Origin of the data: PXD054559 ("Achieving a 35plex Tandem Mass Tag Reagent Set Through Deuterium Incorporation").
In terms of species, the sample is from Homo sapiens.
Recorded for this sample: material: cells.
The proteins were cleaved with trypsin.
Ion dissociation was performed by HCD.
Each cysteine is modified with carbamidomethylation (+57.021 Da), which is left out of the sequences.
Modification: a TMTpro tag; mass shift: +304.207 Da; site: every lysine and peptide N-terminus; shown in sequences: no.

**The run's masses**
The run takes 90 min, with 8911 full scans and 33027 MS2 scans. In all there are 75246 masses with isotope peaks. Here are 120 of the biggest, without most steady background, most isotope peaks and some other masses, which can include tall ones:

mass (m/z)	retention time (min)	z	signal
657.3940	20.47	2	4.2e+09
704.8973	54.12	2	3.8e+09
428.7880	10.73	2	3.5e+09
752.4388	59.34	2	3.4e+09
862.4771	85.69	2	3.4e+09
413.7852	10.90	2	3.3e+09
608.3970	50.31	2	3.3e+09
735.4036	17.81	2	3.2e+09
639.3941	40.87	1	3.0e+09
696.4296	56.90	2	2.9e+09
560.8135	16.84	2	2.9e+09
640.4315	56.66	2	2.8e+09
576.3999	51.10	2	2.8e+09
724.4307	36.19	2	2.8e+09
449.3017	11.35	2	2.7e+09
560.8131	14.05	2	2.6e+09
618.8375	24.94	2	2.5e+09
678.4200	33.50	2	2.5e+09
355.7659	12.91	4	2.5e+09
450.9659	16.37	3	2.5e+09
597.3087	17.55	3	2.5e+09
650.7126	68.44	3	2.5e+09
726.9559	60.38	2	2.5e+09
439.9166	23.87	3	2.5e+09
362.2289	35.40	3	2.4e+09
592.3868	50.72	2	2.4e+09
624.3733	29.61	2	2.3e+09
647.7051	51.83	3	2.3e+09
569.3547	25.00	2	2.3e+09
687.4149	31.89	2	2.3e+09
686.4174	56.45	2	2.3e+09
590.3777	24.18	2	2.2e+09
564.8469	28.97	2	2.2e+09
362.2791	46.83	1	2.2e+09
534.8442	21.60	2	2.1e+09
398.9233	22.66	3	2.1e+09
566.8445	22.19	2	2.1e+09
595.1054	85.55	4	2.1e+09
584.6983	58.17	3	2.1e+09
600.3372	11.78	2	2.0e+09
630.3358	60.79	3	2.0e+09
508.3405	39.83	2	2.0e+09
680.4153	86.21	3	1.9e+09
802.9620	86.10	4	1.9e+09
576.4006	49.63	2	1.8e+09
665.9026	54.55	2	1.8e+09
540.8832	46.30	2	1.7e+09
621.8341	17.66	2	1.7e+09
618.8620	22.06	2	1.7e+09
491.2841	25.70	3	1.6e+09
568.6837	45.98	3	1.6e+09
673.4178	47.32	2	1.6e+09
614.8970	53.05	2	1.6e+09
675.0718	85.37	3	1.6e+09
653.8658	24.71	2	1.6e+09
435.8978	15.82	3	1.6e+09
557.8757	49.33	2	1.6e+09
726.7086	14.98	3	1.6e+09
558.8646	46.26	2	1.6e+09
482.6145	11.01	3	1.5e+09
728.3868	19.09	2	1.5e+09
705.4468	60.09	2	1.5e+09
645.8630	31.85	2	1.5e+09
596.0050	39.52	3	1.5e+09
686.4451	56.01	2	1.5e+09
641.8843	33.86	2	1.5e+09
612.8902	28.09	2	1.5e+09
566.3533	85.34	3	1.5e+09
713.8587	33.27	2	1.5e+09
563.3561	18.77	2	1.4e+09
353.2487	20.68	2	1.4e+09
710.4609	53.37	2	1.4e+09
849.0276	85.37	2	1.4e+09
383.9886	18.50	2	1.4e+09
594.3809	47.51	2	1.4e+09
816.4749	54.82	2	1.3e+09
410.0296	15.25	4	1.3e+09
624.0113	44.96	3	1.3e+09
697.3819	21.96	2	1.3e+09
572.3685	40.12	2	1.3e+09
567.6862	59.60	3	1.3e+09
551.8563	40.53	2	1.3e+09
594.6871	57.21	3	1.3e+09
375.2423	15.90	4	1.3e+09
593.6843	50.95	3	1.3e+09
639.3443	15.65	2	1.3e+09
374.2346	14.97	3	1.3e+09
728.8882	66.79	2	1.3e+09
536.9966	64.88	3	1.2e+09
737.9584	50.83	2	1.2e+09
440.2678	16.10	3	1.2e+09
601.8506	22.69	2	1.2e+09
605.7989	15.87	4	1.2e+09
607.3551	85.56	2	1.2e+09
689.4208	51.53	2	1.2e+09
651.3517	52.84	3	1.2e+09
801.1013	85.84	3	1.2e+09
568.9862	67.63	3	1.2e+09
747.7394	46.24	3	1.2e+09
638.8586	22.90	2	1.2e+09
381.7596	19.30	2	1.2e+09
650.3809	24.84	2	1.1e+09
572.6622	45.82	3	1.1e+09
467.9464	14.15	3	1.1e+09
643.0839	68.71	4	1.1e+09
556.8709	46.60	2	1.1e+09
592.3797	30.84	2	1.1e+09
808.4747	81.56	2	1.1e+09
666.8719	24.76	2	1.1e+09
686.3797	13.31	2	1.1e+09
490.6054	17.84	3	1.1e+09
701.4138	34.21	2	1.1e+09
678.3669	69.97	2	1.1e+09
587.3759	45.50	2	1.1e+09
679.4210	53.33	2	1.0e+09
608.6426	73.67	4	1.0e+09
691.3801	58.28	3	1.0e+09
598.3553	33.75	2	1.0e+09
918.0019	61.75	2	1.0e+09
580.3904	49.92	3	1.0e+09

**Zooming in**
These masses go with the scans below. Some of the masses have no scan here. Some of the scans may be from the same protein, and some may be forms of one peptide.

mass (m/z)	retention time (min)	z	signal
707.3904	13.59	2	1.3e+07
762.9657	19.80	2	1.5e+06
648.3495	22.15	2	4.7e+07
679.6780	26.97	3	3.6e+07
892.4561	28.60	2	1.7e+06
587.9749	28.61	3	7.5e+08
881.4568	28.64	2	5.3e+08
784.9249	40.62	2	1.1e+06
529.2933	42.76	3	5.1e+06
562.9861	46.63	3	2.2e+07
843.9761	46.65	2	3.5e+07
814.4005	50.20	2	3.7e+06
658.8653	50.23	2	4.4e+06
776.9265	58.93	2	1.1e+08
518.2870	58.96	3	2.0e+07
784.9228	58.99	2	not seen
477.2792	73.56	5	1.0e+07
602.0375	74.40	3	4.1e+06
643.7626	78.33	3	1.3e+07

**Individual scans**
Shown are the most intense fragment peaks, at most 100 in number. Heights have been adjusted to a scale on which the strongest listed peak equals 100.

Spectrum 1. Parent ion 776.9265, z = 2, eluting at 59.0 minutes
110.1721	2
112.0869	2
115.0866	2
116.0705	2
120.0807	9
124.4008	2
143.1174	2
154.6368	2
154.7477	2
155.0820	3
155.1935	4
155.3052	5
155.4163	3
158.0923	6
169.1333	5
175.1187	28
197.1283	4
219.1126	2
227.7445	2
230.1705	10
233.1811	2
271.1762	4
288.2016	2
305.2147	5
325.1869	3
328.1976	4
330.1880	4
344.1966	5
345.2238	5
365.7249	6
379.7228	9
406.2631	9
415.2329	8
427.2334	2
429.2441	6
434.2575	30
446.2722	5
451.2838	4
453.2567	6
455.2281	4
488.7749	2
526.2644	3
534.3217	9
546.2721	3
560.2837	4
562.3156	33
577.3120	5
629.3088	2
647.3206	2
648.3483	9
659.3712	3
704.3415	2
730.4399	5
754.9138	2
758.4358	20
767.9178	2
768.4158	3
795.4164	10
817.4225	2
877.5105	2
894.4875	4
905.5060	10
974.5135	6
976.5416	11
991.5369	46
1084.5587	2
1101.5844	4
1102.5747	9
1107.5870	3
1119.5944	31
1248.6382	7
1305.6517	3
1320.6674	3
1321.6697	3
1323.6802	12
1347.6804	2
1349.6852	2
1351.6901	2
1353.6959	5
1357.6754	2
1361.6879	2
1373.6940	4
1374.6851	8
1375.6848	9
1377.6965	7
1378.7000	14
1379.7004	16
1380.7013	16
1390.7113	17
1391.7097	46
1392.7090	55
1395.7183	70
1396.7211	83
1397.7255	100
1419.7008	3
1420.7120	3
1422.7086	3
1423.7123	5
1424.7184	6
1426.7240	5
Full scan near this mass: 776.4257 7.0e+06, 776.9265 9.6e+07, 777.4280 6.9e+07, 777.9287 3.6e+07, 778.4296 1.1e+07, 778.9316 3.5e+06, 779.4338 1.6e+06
Proposed sequence: EQPVFAMTGLR
P(correct): 0.99
Source protein: Acylglycerol kinase, mitochondrial (AGK, Q53H12)
Interpreted peaks:
mz,ion
991.5369,y9
562.3156,b2
1119.5944,y10
434.2575,b1
175.1187,y1
758.4358,b4
976.5416,b6
905.5060,b5
795.4164,y7
648.3483,y6
120.0807,imm(F)
406.2631,a1
1102.5747,y10-NH3
534.3217,a2
415.2329,PVFA internal
429.2441,y4-NH3
974.5135,y9-NH3
158.0923,y1-NH3
305.2147,intact tag
344.1966,PVF internal
577.3120,y5
345.2238,y3
446.2722,y4
730.4399,a4
328.1976,y3-NH3
894.4875,y8
1101.5844,y10-H2O
560.2837,y5-NH3
271.1762,y2-NH3
546.2721,PVFAM internal
1107.5870,b7
325.1869,QPV internal
659.3712,b3
768.4158,precursor-NH3^2+
767.9178,precursor-H2O^2+
647.3206,PVFAMT internal
112.0869,imm(R-NH3)
877.5105,a5
288.2016,y2

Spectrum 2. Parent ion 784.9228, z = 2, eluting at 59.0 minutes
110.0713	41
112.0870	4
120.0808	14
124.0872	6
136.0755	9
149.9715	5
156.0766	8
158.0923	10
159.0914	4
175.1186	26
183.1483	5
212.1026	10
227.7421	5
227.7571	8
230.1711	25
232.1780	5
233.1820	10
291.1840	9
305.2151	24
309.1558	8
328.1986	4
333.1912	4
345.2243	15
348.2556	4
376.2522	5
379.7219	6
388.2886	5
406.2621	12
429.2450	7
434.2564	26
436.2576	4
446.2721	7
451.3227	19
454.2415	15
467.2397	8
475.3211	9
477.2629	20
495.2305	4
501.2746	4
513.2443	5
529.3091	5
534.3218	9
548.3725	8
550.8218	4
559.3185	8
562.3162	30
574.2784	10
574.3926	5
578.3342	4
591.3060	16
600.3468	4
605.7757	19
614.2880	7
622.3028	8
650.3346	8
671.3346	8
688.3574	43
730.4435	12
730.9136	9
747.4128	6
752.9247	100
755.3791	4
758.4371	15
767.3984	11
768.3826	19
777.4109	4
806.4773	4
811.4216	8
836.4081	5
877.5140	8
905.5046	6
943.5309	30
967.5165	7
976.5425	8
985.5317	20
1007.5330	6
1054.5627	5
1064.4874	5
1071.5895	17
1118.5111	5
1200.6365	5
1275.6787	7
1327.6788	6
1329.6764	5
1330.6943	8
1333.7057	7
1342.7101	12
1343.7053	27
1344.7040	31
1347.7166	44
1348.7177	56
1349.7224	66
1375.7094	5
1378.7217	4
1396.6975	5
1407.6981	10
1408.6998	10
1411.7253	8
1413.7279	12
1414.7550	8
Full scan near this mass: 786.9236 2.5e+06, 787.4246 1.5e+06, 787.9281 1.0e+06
Compared with scan 1, this peptide measures about 15.99 Da heavier. Shared peaks include that scan's b1, b2, b4, b5, b6, y1, y3 and y4. Moved by the same mass: scan 1's y9 to 1007.5330.
Proposed sequence: EQPVFAM(+15.99)TGLR
P(correct): 0.99
Source protein: Acylglycerol kinase, mitochondrial (AGK, Q53H12)
Interpreted peaks:
mz,ion
752.9247,precursor-CH4SO^2+
562.3162,b2
943.5309,y9-CH4SO
175.1186,y1
434.2564,b1
305.2151,intact tag
1071.5895,y10-CH4SO
758.4371,b4
345.2243,y3
120.0808,imm(F)
406.2621,a1
730.4435,a4
158.0923,y1-NH3
534.3218,a2
877.5140,a5
976.5425,b6
429.2450,y4-NH3
446.2721,y4
1007.5330,y9
747.4128,y7-CH4SO
905.5046,b5
529.3091,y5-CH4SO
600.3468,y6-CH4SO
112.0870,imm(R-NH3)
328.1986,y3-NH3

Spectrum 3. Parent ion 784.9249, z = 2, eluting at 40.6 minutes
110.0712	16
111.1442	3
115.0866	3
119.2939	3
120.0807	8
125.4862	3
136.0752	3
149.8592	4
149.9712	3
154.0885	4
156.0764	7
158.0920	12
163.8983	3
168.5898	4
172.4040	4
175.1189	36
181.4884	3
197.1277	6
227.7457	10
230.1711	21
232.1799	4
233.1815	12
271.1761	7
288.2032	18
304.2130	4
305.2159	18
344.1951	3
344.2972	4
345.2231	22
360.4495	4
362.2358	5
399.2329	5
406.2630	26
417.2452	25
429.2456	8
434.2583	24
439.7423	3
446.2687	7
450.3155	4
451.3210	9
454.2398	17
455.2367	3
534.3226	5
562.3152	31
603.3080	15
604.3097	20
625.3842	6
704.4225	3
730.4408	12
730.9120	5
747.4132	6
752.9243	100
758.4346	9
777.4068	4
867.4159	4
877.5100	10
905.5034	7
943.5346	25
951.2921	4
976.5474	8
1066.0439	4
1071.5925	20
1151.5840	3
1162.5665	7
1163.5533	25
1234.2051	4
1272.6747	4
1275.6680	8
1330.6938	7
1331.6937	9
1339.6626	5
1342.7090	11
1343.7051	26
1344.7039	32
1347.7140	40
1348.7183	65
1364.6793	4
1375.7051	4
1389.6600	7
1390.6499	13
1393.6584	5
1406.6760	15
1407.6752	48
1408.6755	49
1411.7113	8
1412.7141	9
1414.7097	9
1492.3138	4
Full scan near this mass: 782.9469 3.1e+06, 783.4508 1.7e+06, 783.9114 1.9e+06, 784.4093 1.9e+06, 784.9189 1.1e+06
Same precursor as scan 2, but 18 min earlier. Shared peaks include that scan's b1, b2, b4, b5, b6, y1, y3 and y4.
Proposed sequence: EQPVFAM(+15.99)TGLR
P(correct): 0.99
Source protein: Acylglycerol kinase, mitochondrial (AGK, Q53H12)
Interpreted peaks:
mz,ion
752.9243,precursor-CH4SO^2+
175.1189,y1
562.3152,b2
406.2630,a1
943.5346,y9-CH4SO
434.2583,b1
345.2231,y3
1071.5925,y10-CH4SO
305.2159,intact tag
288.2032,y2
730.4408,a4
158.0920,y1-NH3
877.5100,a5
758.4346,b4
429.2456,y4-NH3
976.5474,b6
120.0807,imm(F)
446.2687,y4
905.5034,b5
271.1761,y2-NH3
747.4132,y7-CH4SO
534.3226,a2
344.1951,PVF internal

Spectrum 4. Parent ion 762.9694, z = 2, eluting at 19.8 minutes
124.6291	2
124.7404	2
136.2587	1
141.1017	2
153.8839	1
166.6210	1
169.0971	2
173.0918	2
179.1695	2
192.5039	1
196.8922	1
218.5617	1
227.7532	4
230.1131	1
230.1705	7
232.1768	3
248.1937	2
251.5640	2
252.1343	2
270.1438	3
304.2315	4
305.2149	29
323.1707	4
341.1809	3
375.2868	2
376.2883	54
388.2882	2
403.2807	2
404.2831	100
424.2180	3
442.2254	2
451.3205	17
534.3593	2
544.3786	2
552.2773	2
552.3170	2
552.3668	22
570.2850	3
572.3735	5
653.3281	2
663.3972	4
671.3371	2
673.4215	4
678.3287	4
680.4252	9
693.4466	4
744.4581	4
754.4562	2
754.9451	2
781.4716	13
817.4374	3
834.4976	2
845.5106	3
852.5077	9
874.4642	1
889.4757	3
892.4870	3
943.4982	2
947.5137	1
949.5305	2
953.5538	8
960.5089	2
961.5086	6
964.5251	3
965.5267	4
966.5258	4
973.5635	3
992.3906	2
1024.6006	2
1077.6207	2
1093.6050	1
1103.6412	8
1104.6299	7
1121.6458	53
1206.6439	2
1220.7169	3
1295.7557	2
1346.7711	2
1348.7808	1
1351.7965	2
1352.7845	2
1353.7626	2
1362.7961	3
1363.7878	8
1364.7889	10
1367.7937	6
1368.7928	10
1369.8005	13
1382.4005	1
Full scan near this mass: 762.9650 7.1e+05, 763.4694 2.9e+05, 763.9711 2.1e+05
Proposed sequence: VPATATQTK
P(correct): 0.99
Source protein: Nuclear factor related to kappa-B-binding protein (NFRKB, Q6P4R8)
Interpreted peaks:
mz,ion
404.2831,b1
376.2883,a1
1121.6458,y8
305.2149,intact tag
552.3668,y2
451.3205,y1
781.4716,y4
852.5077,y5
680.4252,y3
1103.6412,y8-H2O
953.5538,y6
1104.6299,y8-NH3
572.3735,b3
673.4215,b4
663.3972,y3-NH3
744.4581,b5
270.1438,PAT internal
845.5106,b6
570.2850,PATATQ internal
341.1809,PATA internal
973.5635,b7
169.0971,PA internal
754.4562,precursor-NH3^2+
534.3593,y2-H2O
1024.6006,y7
552.3170,y8-H2O^2+
252.1343,PAT-H2O internal
173.0918,AT internal
544.3786,a3
141.1017,PA-CO internal
834.4976,y5-H2O
230.1131,TQ internal

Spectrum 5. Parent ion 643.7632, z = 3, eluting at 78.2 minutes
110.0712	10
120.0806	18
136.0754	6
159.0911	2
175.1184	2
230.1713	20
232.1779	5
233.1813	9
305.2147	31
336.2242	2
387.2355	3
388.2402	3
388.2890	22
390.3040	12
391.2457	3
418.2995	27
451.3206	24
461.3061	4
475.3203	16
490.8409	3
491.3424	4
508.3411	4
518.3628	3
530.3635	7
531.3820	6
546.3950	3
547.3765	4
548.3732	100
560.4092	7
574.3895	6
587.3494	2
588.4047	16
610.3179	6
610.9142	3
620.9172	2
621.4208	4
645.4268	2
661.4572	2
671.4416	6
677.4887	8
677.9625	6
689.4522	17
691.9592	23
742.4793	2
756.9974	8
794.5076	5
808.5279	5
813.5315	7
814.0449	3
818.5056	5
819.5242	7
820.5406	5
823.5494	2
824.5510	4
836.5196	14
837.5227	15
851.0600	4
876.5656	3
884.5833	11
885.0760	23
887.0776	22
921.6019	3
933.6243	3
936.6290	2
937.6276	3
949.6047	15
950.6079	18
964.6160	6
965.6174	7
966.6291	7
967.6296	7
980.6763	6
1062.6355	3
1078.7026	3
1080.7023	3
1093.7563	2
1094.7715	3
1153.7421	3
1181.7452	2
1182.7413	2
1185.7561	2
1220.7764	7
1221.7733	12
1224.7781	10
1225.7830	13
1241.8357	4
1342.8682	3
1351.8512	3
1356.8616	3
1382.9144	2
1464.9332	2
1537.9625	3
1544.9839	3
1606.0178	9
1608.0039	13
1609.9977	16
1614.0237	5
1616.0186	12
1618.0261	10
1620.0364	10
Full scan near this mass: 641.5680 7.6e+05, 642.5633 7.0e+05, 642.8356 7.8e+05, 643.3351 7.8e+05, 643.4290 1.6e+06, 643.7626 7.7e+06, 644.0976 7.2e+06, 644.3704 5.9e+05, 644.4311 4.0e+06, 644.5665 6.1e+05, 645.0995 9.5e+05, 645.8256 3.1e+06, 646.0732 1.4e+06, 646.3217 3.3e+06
Proposed sequence: LGLTFLKPK
P(correct): 0.99
Source protein: Tubulin-specific chaperone D (TBCD, Q9BTW9)
Interpreted peaks:
mz,ion
548.3732,y2
305.2147,intact tag
418.2995,b1
451.3206,y1
120.0806,imm(F)
950.6079,b6 13C
689.4522,b4
588.4047,b3
475.3203,b2
949.6047,b6
837.5227,b5 13C
836.5196,b5
390.3040,a1
530.3635,y2-H2O
560.4092,a3
980.6763,y3
671.4416,y6^2+
794.5076,TFLK internal
808.5279,a5
818.5056,b5-H2O
491.3424,y3^2+ 13C
621.4208,y5^2+ 13C
490.8409,y3^2+
620.9172,y5^2+
661.4572,a4
1093.7563,y4

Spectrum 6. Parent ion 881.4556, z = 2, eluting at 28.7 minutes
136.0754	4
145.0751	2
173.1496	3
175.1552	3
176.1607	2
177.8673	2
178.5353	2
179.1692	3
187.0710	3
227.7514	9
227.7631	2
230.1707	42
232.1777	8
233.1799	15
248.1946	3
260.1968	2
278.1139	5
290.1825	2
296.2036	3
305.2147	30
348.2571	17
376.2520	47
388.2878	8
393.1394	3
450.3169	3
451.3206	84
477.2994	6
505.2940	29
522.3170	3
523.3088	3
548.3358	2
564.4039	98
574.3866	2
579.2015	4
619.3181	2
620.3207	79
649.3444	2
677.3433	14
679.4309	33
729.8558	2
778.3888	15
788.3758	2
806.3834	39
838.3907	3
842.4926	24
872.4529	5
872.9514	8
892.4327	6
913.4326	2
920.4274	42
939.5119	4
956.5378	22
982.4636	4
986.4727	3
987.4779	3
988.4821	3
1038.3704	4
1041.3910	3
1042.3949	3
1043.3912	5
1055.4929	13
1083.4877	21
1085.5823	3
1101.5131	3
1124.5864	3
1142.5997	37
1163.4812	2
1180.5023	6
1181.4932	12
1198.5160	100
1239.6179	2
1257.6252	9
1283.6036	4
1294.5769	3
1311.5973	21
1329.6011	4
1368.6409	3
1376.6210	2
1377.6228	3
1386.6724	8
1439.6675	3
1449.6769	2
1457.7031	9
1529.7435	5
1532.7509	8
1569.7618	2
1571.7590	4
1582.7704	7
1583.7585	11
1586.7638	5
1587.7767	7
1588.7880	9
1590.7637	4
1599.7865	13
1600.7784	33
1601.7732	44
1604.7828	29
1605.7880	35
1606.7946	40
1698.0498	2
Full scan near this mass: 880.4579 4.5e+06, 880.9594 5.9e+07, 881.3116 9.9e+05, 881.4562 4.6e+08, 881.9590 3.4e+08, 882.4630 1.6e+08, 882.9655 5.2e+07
Proposed sequence: AEDGENYDIK
P(correct): 0.90
Source protein: Tubulin-specific chaperone A (TBCA, O75347)
Interpreted peaks:
mz,ion
1198.5160,b8
564.4039,y2
451.3206,y1
620.3207,b3
376.2520,b1
920.4274,b6
806.3834,b5
1142.5997,y7
679.4309,y3
305.2147,intact tag
505.2940,b2
842.4926,y4
956.5378,y5
1311.5973,b9
1083.4877,b7
348.2571,a1
778.3888,a5
677.3433,b4
1055.4929,a7
1181.4932,b8-NH3
1257.6252,y8
1386.6724,y9
872.9514,precursor-NH3^2+
477.2994,a2
892.4327,a6
1180.5023,b8-H2O
872.4529,precursor-H2O^2+
278.1139,NY internal
939.5119,y5-NH3
136.0754,imm(Y)
1283.6036,a9
1124.5864,y7-H2O
393.1394,NYD internal
1085.5823,y6
187.0710,GE internal
1294.5769,b9-NH3
788.3758,b5-H2O
1239.6179,y8-H2O
649.3444,a4

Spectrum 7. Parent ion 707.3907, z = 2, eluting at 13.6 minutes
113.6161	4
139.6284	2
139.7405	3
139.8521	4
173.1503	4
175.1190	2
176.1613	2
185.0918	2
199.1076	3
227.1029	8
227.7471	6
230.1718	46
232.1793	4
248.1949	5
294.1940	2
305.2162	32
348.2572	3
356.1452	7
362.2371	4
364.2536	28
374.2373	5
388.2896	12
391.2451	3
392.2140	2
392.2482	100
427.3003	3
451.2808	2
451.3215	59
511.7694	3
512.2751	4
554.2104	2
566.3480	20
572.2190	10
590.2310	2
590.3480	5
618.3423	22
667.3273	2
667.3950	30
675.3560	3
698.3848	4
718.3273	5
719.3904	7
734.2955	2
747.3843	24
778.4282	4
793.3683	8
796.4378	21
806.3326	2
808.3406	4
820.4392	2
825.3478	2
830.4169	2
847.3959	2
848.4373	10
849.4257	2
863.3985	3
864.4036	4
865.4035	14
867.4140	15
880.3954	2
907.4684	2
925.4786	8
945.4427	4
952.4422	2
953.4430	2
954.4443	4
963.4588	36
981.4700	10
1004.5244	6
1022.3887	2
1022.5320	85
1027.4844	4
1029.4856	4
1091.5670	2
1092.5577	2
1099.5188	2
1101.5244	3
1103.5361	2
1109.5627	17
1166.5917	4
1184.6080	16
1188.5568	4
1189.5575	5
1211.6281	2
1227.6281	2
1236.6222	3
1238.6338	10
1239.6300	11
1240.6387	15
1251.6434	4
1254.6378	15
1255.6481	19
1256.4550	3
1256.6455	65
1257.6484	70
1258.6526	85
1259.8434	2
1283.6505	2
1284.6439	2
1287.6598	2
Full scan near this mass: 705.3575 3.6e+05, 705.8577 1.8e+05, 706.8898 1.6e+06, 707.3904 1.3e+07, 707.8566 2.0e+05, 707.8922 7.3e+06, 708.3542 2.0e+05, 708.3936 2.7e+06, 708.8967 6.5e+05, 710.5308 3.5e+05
Proposed sequence: SPEETDK
P(correct): 0.99
Source protein: Syndecan-2 (SDC2, P34741)
Interpreted peaks:
mz,ion
392.2482,b1
1022.5320,y6
451.3215,y1
963.4588,b6
305.2162,intact tag
667.3950,y3
364.2536,a1
747.3843,b4
618.3423,b3
796.4378,y4
566.3480,y2
848.4373,b5
572.2190,PEETD internal
227.1029,PE internal
925.4786,y5
719.3904,a4
356.1452,PEE internal
1004.5244,y6-H2O
590.3480,a3
698.3848,precursor-H2O^2+
778.4282,y4-H2O
945.4427,b6-H2O
199.1076,PE-CO internal
511.7694,y6^2+
820.4392,a5
830.4169,b5-H2O
907.4684,y5-H2O

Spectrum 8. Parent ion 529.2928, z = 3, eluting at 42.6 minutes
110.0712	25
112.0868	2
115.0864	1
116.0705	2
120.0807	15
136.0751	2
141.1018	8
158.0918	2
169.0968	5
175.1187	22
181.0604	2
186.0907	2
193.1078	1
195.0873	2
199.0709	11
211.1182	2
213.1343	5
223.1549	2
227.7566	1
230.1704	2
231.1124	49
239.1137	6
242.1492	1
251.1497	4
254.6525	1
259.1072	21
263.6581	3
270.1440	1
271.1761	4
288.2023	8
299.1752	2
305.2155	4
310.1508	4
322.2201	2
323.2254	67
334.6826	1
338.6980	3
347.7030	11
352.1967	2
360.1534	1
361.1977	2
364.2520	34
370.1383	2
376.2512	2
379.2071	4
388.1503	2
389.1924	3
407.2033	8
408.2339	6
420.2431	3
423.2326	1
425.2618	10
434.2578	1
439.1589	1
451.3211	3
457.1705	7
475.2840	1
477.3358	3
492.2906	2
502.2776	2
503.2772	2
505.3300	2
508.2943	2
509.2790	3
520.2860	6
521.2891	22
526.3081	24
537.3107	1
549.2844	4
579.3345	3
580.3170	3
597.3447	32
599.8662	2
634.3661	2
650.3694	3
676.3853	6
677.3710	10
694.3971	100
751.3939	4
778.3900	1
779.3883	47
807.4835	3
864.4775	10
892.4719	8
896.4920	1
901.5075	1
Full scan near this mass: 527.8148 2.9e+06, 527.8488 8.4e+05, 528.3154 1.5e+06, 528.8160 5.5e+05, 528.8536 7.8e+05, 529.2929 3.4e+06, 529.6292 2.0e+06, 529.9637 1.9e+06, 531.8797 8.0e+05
Proposed sequence: Q(-17.03)FESLPATHIR
P(correct): 0.70
Source protein: Metastasis-associated protein MTA2 (MTA2, O94776), if the peptide is right
Interpreted peaks:
mz,ion
694.3971,y6
779.3883,b4
597.3447,y5
110.0712,imm(H)
526.3081,y4
175.1187,y1
120.0807,imm(F)
347.7030,y6^2+
425.2618,y3
677.3710,y6-NH3
864.4775,a5
892.4719,b5
407.2033,PATH internal
141.1018,PA-CO internal
288.2023,y2
239.1137,TH internal
520.2860,PATHI internal
408.2339,y3-NH3
676.3853,y6-H2O
169.0968,PA internal
213.1343,y3^2+
310.1508,ATH internal
751.3939,a4
251.1497,HI internal
271.1761,y2-NH3
305.2155,intact tag
509.2790,y4-NH3
580.3170,y5-NH3
807.4835,y7
579.3345,y5-H2O
263.6581,y4^2+
338.6980,y6-H2O^2+
299.1752,y5^2+
158.0918,y1-NH3
223.1549,HI-CO internal
352.1967,THI internal
503.2772,y9-H2O^2+
211.1182,TH-CO internal
508.2943,y4-H2O
112.0868,imm(R-NH3)
270.1440,PAT internal
423.2326,ATHI internal
254.6525,y4-H2O^2+

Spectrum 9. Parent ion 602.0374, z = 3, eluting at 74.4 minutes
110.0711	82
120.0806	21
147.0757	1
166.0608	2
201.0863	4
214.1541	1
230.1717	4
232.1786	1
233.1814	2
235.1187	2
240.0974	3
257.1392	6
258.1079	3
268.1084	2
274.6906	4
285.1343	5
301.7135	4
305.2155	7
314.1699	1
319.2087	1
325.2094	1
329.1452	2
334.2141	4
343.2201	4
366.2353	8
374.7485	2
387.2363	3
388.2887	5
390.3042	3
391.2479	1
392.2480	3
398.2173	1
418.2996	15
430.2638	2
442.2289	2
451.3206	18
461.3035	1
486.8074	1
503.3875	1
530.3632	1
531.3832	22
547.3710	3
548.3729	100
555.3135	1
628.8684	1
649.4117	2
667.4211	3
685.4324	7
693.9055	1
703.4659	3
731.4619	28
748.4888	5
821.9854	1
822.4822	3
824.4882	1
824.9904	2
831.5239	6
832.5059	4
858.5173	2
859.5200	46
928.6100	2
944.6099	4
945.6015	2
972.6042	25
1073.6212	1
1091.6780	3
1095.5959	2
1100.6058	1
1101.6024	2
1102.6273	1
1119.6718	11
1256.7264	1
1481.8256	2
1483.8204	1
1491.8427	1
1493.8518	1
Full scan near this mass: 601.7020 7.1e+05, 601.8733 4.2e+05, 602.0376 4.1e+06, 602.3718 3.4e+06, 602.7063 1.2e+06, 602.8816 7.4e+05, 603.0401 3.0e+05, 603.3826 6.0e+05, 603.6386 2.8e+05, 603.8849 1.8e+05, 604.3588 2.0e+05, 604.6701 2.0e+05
Proposed sequence: LLAEQLFHPK
P(correct): 0.99
Source protein: Gem-associated protein 4 (GEMIN4, P57678)
Interpreted peaks:
mz,ion
548.3729,y2
110.0711,imm(H)
859.5200,b5
731.4619,b4
972.6042,b6
531.3832,b2
120.0806,imm(F)
451.3206,y1
418.2996,b1
1119.6718,b7
685.4324,y3
305.2155,intact tag
831.5239,a5
257.1392,FH-CO internal
285.1343,FH internal
343.2201,y3^2+
274.6906,y2^2+
201.0863,AE internal
832.5059,y4
944.6099,a6
390.3042,a1
240.0974,EQ-H2O internal
1091.6780,a7
667.4211,y3-H2O
703.4659,a4
258.1079,EQ internal
235.1187,HP internal
442.2289,LAEQ internal
329.1452,AEQ internal
314.1699,LAE internal
503.3875,a2
693.9055,y9^2+
530.3632,y2-H2O
1256.7264,b8
628.8684,b8^2+
398.2173,LFH internal

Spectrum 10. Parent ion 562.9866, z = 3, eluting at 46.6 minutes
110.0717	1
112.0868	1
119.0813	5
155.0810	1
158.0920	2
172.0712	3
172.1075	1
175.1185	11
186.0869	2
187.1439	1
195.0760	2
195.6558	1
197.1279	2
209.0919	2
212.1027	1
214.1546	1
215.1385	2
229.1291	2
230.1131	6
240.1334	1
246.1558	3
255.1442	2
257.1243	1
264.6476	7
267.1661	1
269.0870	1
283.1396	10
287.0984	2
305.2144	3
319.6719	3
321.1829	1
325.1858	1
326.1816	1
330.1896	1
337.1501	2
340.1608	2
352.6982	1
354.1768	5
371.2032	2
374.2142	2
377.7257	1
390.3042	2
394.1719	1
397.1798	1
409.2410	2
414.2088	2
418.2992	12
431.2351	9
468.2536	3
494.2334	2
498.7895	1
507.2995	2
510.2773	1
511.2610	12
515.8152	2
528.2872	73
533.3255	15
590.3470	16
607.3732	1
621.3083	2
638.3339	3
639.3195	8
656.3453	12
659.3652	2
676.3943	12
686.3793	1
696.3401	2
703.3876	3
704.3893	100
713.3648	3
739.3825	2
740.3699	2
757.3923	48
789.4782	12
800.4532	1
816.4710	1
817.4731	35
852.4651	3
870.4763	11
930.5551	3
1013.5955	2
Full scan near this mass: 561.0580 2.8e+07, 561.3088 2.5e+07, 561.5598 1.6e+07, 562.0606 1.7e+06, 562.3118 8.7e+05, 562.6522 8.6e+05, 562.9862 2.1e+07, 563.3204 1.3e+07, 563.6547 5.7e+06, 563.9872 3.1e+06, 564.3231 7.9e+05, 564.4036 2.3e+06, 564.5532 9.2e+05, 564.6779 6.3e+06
Proposed sequence: LDGNLLTQPGQAR
P(correct): 0.99
Source protein: Tubulin-specific chaperone D (TBCD, Q9BTW9)
Interpreted peaks:
mz,ion
704.3893,b4
528.2872,y5
757.3923,y7
817.4731,b5
590.3470,b3
533.3255,b2
511.2610,y5-NH3
789.4782,a5
676.3943,a4
656.3453,y6
418.2992,b1
870.4763,y8
175.1185,y1
283.1396,QPG internal
431.2351,y4
639.3195,y6-NH3
264.6476,y5^2+
230.1131,TQ internal
354.1768,PGQA internal
852.4651,y8-H2O
246.1558,y2
172.0712,GN internal
930.5551,b6
305.2144,intact tag
215.1385,LT internal
158.0920,y1-NH3
186.0869,GQ internal
390.3042,a1
229.1291,y2-NH3
374.2142,y3
1013.5955,b7-H2O
414.2088,y4-NH3
739.3825,y7-H2O
197.1279,LT-H2O internal
740.3699,y7-NH3
287.0984,DGN internal
155.0810,PG internal
686.3793,b4-H2O
212.1027,TQ-H2O internal
187.1439,LT-CO internal
112.0868,imm(R-NH3)
800.4532,b5-NH3
257.1243,GQA internal

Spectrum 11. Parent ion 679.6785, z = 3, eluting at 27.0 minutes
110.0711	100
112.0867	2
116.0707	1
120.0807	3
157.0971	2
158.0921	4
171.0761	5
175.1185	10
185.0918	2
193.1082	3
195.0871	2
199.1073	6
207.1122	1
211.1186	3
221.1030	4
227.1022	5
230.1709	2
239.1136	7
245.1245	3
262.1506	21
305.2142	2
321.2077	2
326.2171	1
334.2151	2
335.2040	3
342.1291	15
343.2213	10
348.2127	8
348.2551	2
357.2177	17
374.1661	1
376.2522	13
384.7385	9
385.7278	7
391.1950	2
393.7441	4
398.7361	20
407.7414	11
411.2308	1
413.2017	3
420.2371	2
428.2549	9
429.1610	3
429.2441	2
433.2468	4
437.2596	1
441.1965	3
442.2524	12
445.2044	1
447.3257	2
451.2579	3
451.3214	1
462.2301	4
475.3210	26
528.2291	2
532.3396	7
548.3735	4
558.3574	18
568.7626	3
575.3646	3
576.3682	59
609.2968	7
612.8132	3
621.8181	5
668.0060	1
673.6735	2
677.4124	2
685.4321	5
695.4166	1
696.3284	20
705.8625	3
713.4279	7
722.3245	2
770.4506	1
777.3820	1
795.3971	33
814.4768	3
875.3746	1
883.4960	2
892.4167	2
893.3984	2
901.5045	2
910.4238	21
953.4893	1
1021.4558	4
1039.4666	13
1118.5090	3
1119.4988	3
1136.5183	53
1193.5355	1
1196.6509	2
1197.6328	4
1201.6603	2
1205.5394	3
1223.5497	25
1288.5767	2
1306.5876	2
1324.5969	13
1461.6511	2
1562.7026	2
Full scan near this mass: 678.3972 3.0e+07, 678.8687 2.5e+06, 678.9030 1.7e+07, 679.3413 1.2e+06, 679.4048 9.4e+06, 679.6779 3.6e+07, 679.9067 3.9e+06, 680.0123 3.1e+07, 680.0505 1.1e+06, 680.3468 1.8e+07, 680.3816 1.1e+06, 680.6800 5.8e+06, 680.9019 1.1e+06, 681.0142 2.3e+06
Proposed sequence: AVTHTSPEDVSFAESR
P(correct): 0.99
Source protein: Tubulin-specific chaperone D (TBCD, Q9BTW9)
Interpreted peaks:
mz,ion
110.0711,imm(H)
576.3682,b3
1136.5183,y10
795.3971,y7
475.3210,b2
1223.5497,y11
262.1506,y2
910.4238,y8
696.3284,y6
398.7361,b5-H2O^2+
558.3574,b3-H2O
357.2177,b4^2+
342.1291,PED internal
1039.4666,y9
376.2522,b1
1324.5969,y12
442.2524,b6-H2O^2+
407.7414,b5^2+
175.1185,y1
348.2127,b4-H2O^2+
239.1136,TH internal
609.2968,y5
713.4279,b4
199.1073,PE-CO internal
685.4321,a4
227.1022,PE internal
621.8181,b9^2+
462.2301,y4
158.0921,y1-NH3
548.3735,a3
1021.4558,y9-H2O
221.1030,TH-H2O internal
429.1610,SPED internal
211.1186,TH-CO internal
441.1965,PEDV internal
120.0807,imm(F)
451.2579,b6^2+
1119.4988,y10-NH3
612.8132,b9-H2O^2+
1118.5090,y10-H2O
1205.5394,y11-H2O
245.1245,y2-NH3
814.4768,b5
568.7626,y10^2+
705.8625,b11-H2O^2+
1306.5876,y12-H2O
528.2291,PEDVS internal
348.2551,a1
883.4960,b6-H2O
305.2142,intact tag
901.5045,b6
447.3257,a2
722.3245,y13-H2O^2+
391.1950,y3
673.6735,precursor-H2O^3+
1461.6511,y13
893.3984,y8-NH3
185.0918,SP internal
112.0867,imm(R-NH3)
157.0971,SP-CO internal
1562.7026,y14
892.4167,y8-H2O
445.2044,y4-NH3
695.4166,b4-H2O
777.3820,y7-H2O
374.1661,y3-NH3

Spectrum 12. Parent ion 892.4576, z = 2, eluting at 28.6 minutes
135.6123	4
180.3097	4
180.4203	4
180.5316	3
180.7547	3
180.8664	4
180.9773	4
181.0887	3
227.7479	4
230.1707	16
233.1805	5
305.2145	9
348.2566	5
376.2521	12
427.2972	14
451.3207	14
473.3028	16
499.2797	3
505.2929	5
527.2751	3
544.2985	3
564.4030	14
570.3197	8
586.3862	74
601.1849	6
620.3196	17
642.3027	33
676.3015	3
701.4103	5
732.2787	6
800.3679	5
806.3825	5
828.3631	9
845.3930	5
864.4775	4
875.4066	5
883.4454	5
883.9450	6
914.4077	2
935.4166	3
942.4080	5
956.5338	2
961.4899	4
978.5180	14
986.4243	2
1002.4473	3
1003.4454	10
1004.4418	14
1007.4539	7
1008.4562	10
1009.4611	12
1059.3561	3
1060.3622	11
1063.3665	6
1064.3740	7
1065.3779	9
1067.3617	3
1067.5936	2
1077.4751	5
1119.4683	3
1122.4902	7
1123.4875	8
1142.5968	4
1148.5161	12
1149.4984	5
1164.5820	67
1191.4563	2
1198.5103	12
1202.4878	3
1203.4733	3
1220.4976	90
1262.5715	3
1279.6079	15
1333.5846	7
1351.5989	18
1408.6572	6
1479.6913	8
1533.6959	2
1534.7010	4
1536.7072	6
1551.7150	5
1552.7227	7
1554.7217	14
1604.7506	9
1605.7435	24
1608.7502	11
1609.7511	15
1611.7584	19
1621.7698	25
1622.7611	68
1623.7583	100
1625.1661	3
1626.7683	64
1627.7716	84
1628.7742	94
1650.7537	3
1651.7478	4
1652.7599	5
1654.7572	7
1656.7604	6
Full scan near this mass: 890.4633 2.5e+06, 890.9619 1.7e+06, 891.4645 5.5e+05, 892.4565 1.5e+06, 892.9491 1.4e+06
Against scan 6, the neutral mass is about 22.00 Da heavier. Shared peaks include that scan's b1, b2, b3, b5, y1 and y2. Shifted by that mass: scan 6's b8 to 1220.4976, b9 to 1333.5846, y4 to 864.4775, y7 to 1164.5820, y8 to 1279.6079.
Proposed sequence: AEDGENYDIK with a sodium ion in place of a proton (+21.982 Da) (unlocalised)
P(correct): 0.90
Source protein: Tubulin-specific chaperone A (TBCA, O75347)
Interpreted peaks:
mz,ion
1220.4976,b8
1164.5820,y7
620.3196,b3
1279.6079,y8
564.4030,y2
451.3207,y1
978.5180,y5
376.2521,b1
305.2145,intact tag
1333.5846,b9
1408.6572,y9
883.9450,precursor-NH3^2+
505.2929,b2
701.4103,y3
348.2566,a1
883.4454,precursor-H2O^2+
806.3825,b5
961.4899,y5-NH3
864.4775,y4
1202.4878,b8-H2O
1203.4733,b8-NH3
1262.5715,y8-NH3

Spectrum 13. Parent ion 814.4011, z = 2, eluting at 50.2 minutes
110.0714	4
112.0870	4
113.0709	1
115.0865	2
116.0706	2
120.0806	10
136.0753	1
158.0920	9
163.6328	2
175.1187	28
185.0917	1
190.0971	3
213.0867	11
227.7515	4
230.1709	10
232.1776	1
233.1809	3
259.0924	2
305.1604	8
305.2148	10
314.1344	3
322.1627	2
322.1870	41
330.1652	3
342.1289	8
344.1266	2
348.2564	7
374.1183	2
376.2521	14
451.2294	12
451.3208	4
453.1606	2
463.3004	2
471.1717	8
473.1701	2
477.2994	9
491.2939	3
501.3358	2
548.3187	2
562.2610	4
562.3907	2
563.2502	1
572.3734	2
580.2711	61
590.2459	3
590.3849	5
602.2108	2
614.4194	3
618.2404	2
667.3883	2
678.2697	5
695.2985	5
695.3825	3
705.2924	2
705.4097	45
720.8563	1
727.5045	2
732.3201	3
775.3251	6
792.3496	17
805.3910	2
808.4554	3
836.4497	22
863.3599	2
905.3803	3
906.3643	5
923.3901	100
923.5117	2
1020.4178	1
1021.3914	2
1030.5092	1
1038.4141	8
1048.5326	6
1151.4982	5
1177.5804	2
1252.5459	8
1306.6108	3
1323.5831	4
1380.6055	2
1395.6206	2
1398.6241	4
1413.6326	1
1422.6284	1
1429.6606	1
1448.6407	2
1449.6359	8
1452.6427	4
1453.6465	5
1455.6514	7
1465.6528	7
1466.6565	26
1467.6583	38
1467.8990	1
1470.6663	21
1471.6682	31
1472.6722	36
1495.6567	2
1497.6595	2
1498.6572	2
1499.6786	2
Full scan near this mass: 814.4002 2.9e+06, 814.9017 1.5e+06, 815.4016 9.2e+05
Proposed sequence: ATLDMPDEEFR
P(correct): 0.99
Source protein: UPF0488 protein C8orf33 (C8orf33, Q9H7E9)
Interpreted peaks:
mz,ion
923.3901,y7
580.2711,y4
705.4097,b4
322.1870,y2
175.1187,y1
836.4497,b5
792.3496,y6
376.2521,b1
451.2294,y3
213.0867,PD internal
120.0806,imm(F)
305.2148,intact tag
477.2994,b2
158.0920,y1-NH3
1252.5459,y10
305.1604,y2-NH3
471.1717,PDEE internal
1038.4141,y8
342.1289,PDE internal
348.2564,a1
775.3251,y6-NH3
1048.5326,b7
906.3643,y7-NH3
678.2697,y5-NH3
1151.4982,y9
695.2985,y5
590.3849,b3
562.2610,y4-H2O
112.0870,imm(R-NH3)
330.1652,TLD internal
1306.6108,b9
905.3803,y7-H2O
808.4554,a5
618.2404,PDEEF internal
572.3734,b3-H2O
1021.3914,y8-NH3
562.3907,a3
473.1701,MPDE internal
374.1183,DEE internal
344.1266,DMP internal
259.0924,EE internal
1177.5804,b8
805.3910,precursor-H2O^2+
1020.4178,y8-H2O
563.2502,y4-NH3
1030.5092,b7-H2O
185.0917,PD-CO internal

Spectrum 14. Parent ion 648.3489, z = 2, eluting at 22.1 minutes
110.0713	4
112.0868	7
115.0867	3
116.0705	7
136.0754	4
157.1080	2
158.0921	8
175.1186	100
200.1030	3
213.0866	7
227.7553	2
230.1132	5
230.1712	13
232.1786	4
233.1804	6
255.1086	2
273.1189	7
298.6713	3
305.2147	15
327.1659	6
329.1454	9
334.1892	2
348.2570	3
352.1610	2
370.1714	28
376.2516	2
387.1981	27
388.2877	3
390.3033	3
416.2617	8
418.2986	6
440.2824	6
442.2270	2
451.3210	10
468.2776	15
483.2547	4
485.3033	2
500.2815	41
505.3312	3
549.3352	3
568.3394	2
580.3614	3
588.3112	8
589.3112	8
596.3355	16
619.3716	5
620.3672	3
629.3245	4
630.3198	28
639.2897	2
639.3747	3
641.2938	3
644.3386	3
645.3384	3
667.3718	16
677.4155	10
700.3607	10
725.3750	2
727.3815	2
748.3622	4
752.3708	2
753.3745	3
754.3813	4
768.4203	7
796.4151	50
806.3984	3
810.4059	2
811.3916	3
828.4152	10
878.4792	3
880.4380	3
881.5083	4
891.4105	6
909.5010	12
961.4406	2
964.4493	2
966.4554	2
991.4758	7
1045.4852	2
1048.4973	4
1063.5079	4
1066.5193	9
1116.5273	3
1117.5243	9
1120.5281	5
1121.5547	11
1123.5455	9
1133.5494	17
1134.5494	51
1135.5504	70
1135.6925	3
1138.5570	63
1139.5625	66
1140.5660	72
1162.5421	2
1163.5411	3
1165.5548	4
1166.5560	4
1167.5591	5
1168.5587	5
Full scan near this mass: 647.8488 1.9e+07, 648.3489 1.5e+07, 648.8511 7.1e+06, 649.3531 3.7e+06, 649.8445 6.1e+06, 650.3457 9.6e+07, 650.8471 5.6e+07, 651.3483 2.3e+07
Proposed sequence: YQAEIPDR
P(correct): 0.99
Source protein: Metastasis-associated protein MTA2 (MTA2, O94776)
Interpreted peaks:
mz,ion
175.1186,y1
796.4151,b4
500.2815,y4
370.1714,y3-NH3
387.1981,y3
667.3718,b3
596.3355,b2
468.2776,b1
305.2147,intact tag
909.5010,b5
700.3607,y6
828.4152,y7
329.1454,QAE internal
158.0921,y1-NH3
768.4203,a4
112.0868,imm(R-NH3)
273.1189,y2-NH3
440.2824,a1
483.2547,y4-NH3
881.5083,a5
629.3245,y5
136.0754,imm(Y)
811.3916,y7-NH3
639.3747,a3
568.3394,a2
157.1080,y1-H2O
442.2270,QAEI internal
810.4059,y7-H2O

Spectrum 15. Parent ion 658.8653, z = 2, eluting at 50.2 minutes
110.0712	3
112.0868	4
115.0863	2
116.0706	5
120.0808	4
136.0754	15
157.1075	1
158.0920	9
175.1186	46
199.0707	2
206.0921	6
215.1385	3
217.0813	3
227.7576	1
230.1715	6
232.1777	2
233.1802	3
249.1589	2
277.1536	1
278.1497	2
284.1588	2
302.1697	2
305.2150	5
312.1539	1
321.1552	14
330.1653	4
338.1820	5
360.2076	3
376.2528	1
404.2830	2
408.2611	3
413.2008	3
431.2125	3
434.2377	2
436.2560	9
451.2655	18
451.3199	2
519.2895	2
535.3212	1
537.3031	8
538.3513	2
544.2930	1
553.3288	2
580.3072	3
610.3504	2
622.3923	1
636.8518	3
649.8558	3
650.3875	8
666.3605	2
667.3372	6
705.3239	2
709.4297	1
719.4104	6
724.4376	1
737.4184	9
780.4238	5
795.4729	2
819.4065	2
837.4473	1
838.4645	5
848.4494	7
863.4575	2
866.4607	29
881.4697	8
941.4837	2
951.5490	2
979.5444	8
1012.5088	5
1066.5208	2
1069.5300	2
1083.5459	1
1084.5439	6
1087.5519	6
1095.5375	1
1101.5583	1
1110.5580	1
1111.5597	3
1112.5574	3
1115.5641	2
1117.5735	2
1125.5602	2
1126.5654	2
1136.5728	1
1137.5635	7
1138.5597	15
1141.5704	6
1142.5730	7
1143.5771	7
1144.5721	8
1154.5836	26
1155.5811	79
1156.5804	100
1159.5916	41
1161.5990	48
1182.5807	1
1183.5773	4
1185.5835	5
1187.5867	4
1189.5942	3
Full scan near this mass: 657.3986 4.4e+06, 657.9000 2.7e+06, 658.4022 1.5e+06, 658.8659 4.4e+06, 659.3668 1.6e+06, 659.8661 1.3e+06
Proposed sequence: MTLSEIYR
P(correct): 0.99
Source protein: Forkhead box protein J2 (FOXJ2, Q9P0K8)
Interpreted peaks:
mz,ion
175.1186,y1
866.4607,b5
451.2655,y3
136.0754,imm(Y)
321.1552,y2-NH3
158.0920,y1-NH3
436.2560,b1
737.4184,b4
537.3031,b2
979.5444,b6
881.4697,y7
650.3875,b3
848.4494,b5-H2O
667.3372,y5
719.4104,b4-H2O
780.4238,y6
338.1820,y2
838.4645,a5
305.2150,intact tag
112.0868,imm(R-NH3)
330.1653,LSE internal
649.8558,precursor-H2O^2+
408.2611,a1
431.2125,TLSE internal
580.3072,y4
434.2377,y3-NH3
951.5490,a6
284.1588,TLS-H2O internal
302.1697,TLS internal
519.2895,b2-H2O
863.4575,y7-H2O
312.1539,LSE-H2O internal
157.1075,y1-H2O
622.3923,a3

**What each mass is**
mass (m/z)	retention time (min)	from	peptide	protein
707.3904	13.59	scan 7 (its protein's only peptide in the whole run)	SPEETDK	SDC2 (rests on one peptide)
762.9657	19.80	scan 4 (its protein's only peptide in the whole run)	VPATATQTK	NFRKB (rests on one peptide)
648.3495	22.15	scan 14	YQAEIPDR	MTA2
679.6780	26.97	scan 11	AVTHTSPEDVSFAESR	TBCD
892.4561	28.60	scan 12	AEDGENYDIK plus a sodium ion in place of a proton (+21.982 Da), site not determined	TBCA
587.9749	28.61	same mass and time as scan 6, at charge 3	AEDGENYDIK	TBCA
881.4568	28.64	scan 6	AEDGENYDIK	TBCA
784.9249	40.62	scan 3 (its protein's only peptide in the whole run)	EQPVFAM(+15.99)TGLR	AGK (rests on one peptide)
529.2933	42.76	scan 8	Q(-17.03)FESLPATHIR (uncertain)	MTA2, if the peptide is right
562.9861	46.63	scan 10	LDGNLLTQPGQAR	TBCD
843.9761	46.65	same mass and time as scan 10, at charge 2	LDGNLLTQPGQAR	TBCD
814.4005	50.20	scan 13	ATLDMPDEEFR	C8orf33
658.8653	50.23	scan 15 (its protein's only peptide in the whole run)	MTLSEIYR	FOXJ2 (rests on one peptide)
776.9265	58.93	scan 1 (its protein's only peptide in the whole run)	EQPVFAMTGLR	AGK (rests on one peptide)
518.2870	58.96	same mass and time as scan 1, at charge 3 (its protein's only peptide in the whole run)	EQPVFAMTGLR	AGK (rests on one peptide)
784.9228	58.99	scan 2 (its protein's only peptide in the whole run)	EQPVFAM(+15.99)TGLR	AGK (rests on one peptide)
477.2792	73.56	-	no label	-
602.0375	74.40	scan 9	LLAEQLFHPK	GEMIN4
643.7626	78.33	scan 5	LGLTFLKPK	TBCD

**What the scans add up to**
- Scans 5, 10 and 11: 3 peptides of Tubulin-specific chaperone D (TBCD, Q9BTW9). These scans cover residues 170-182, 304-312 and 800-815 of its 1192 residues.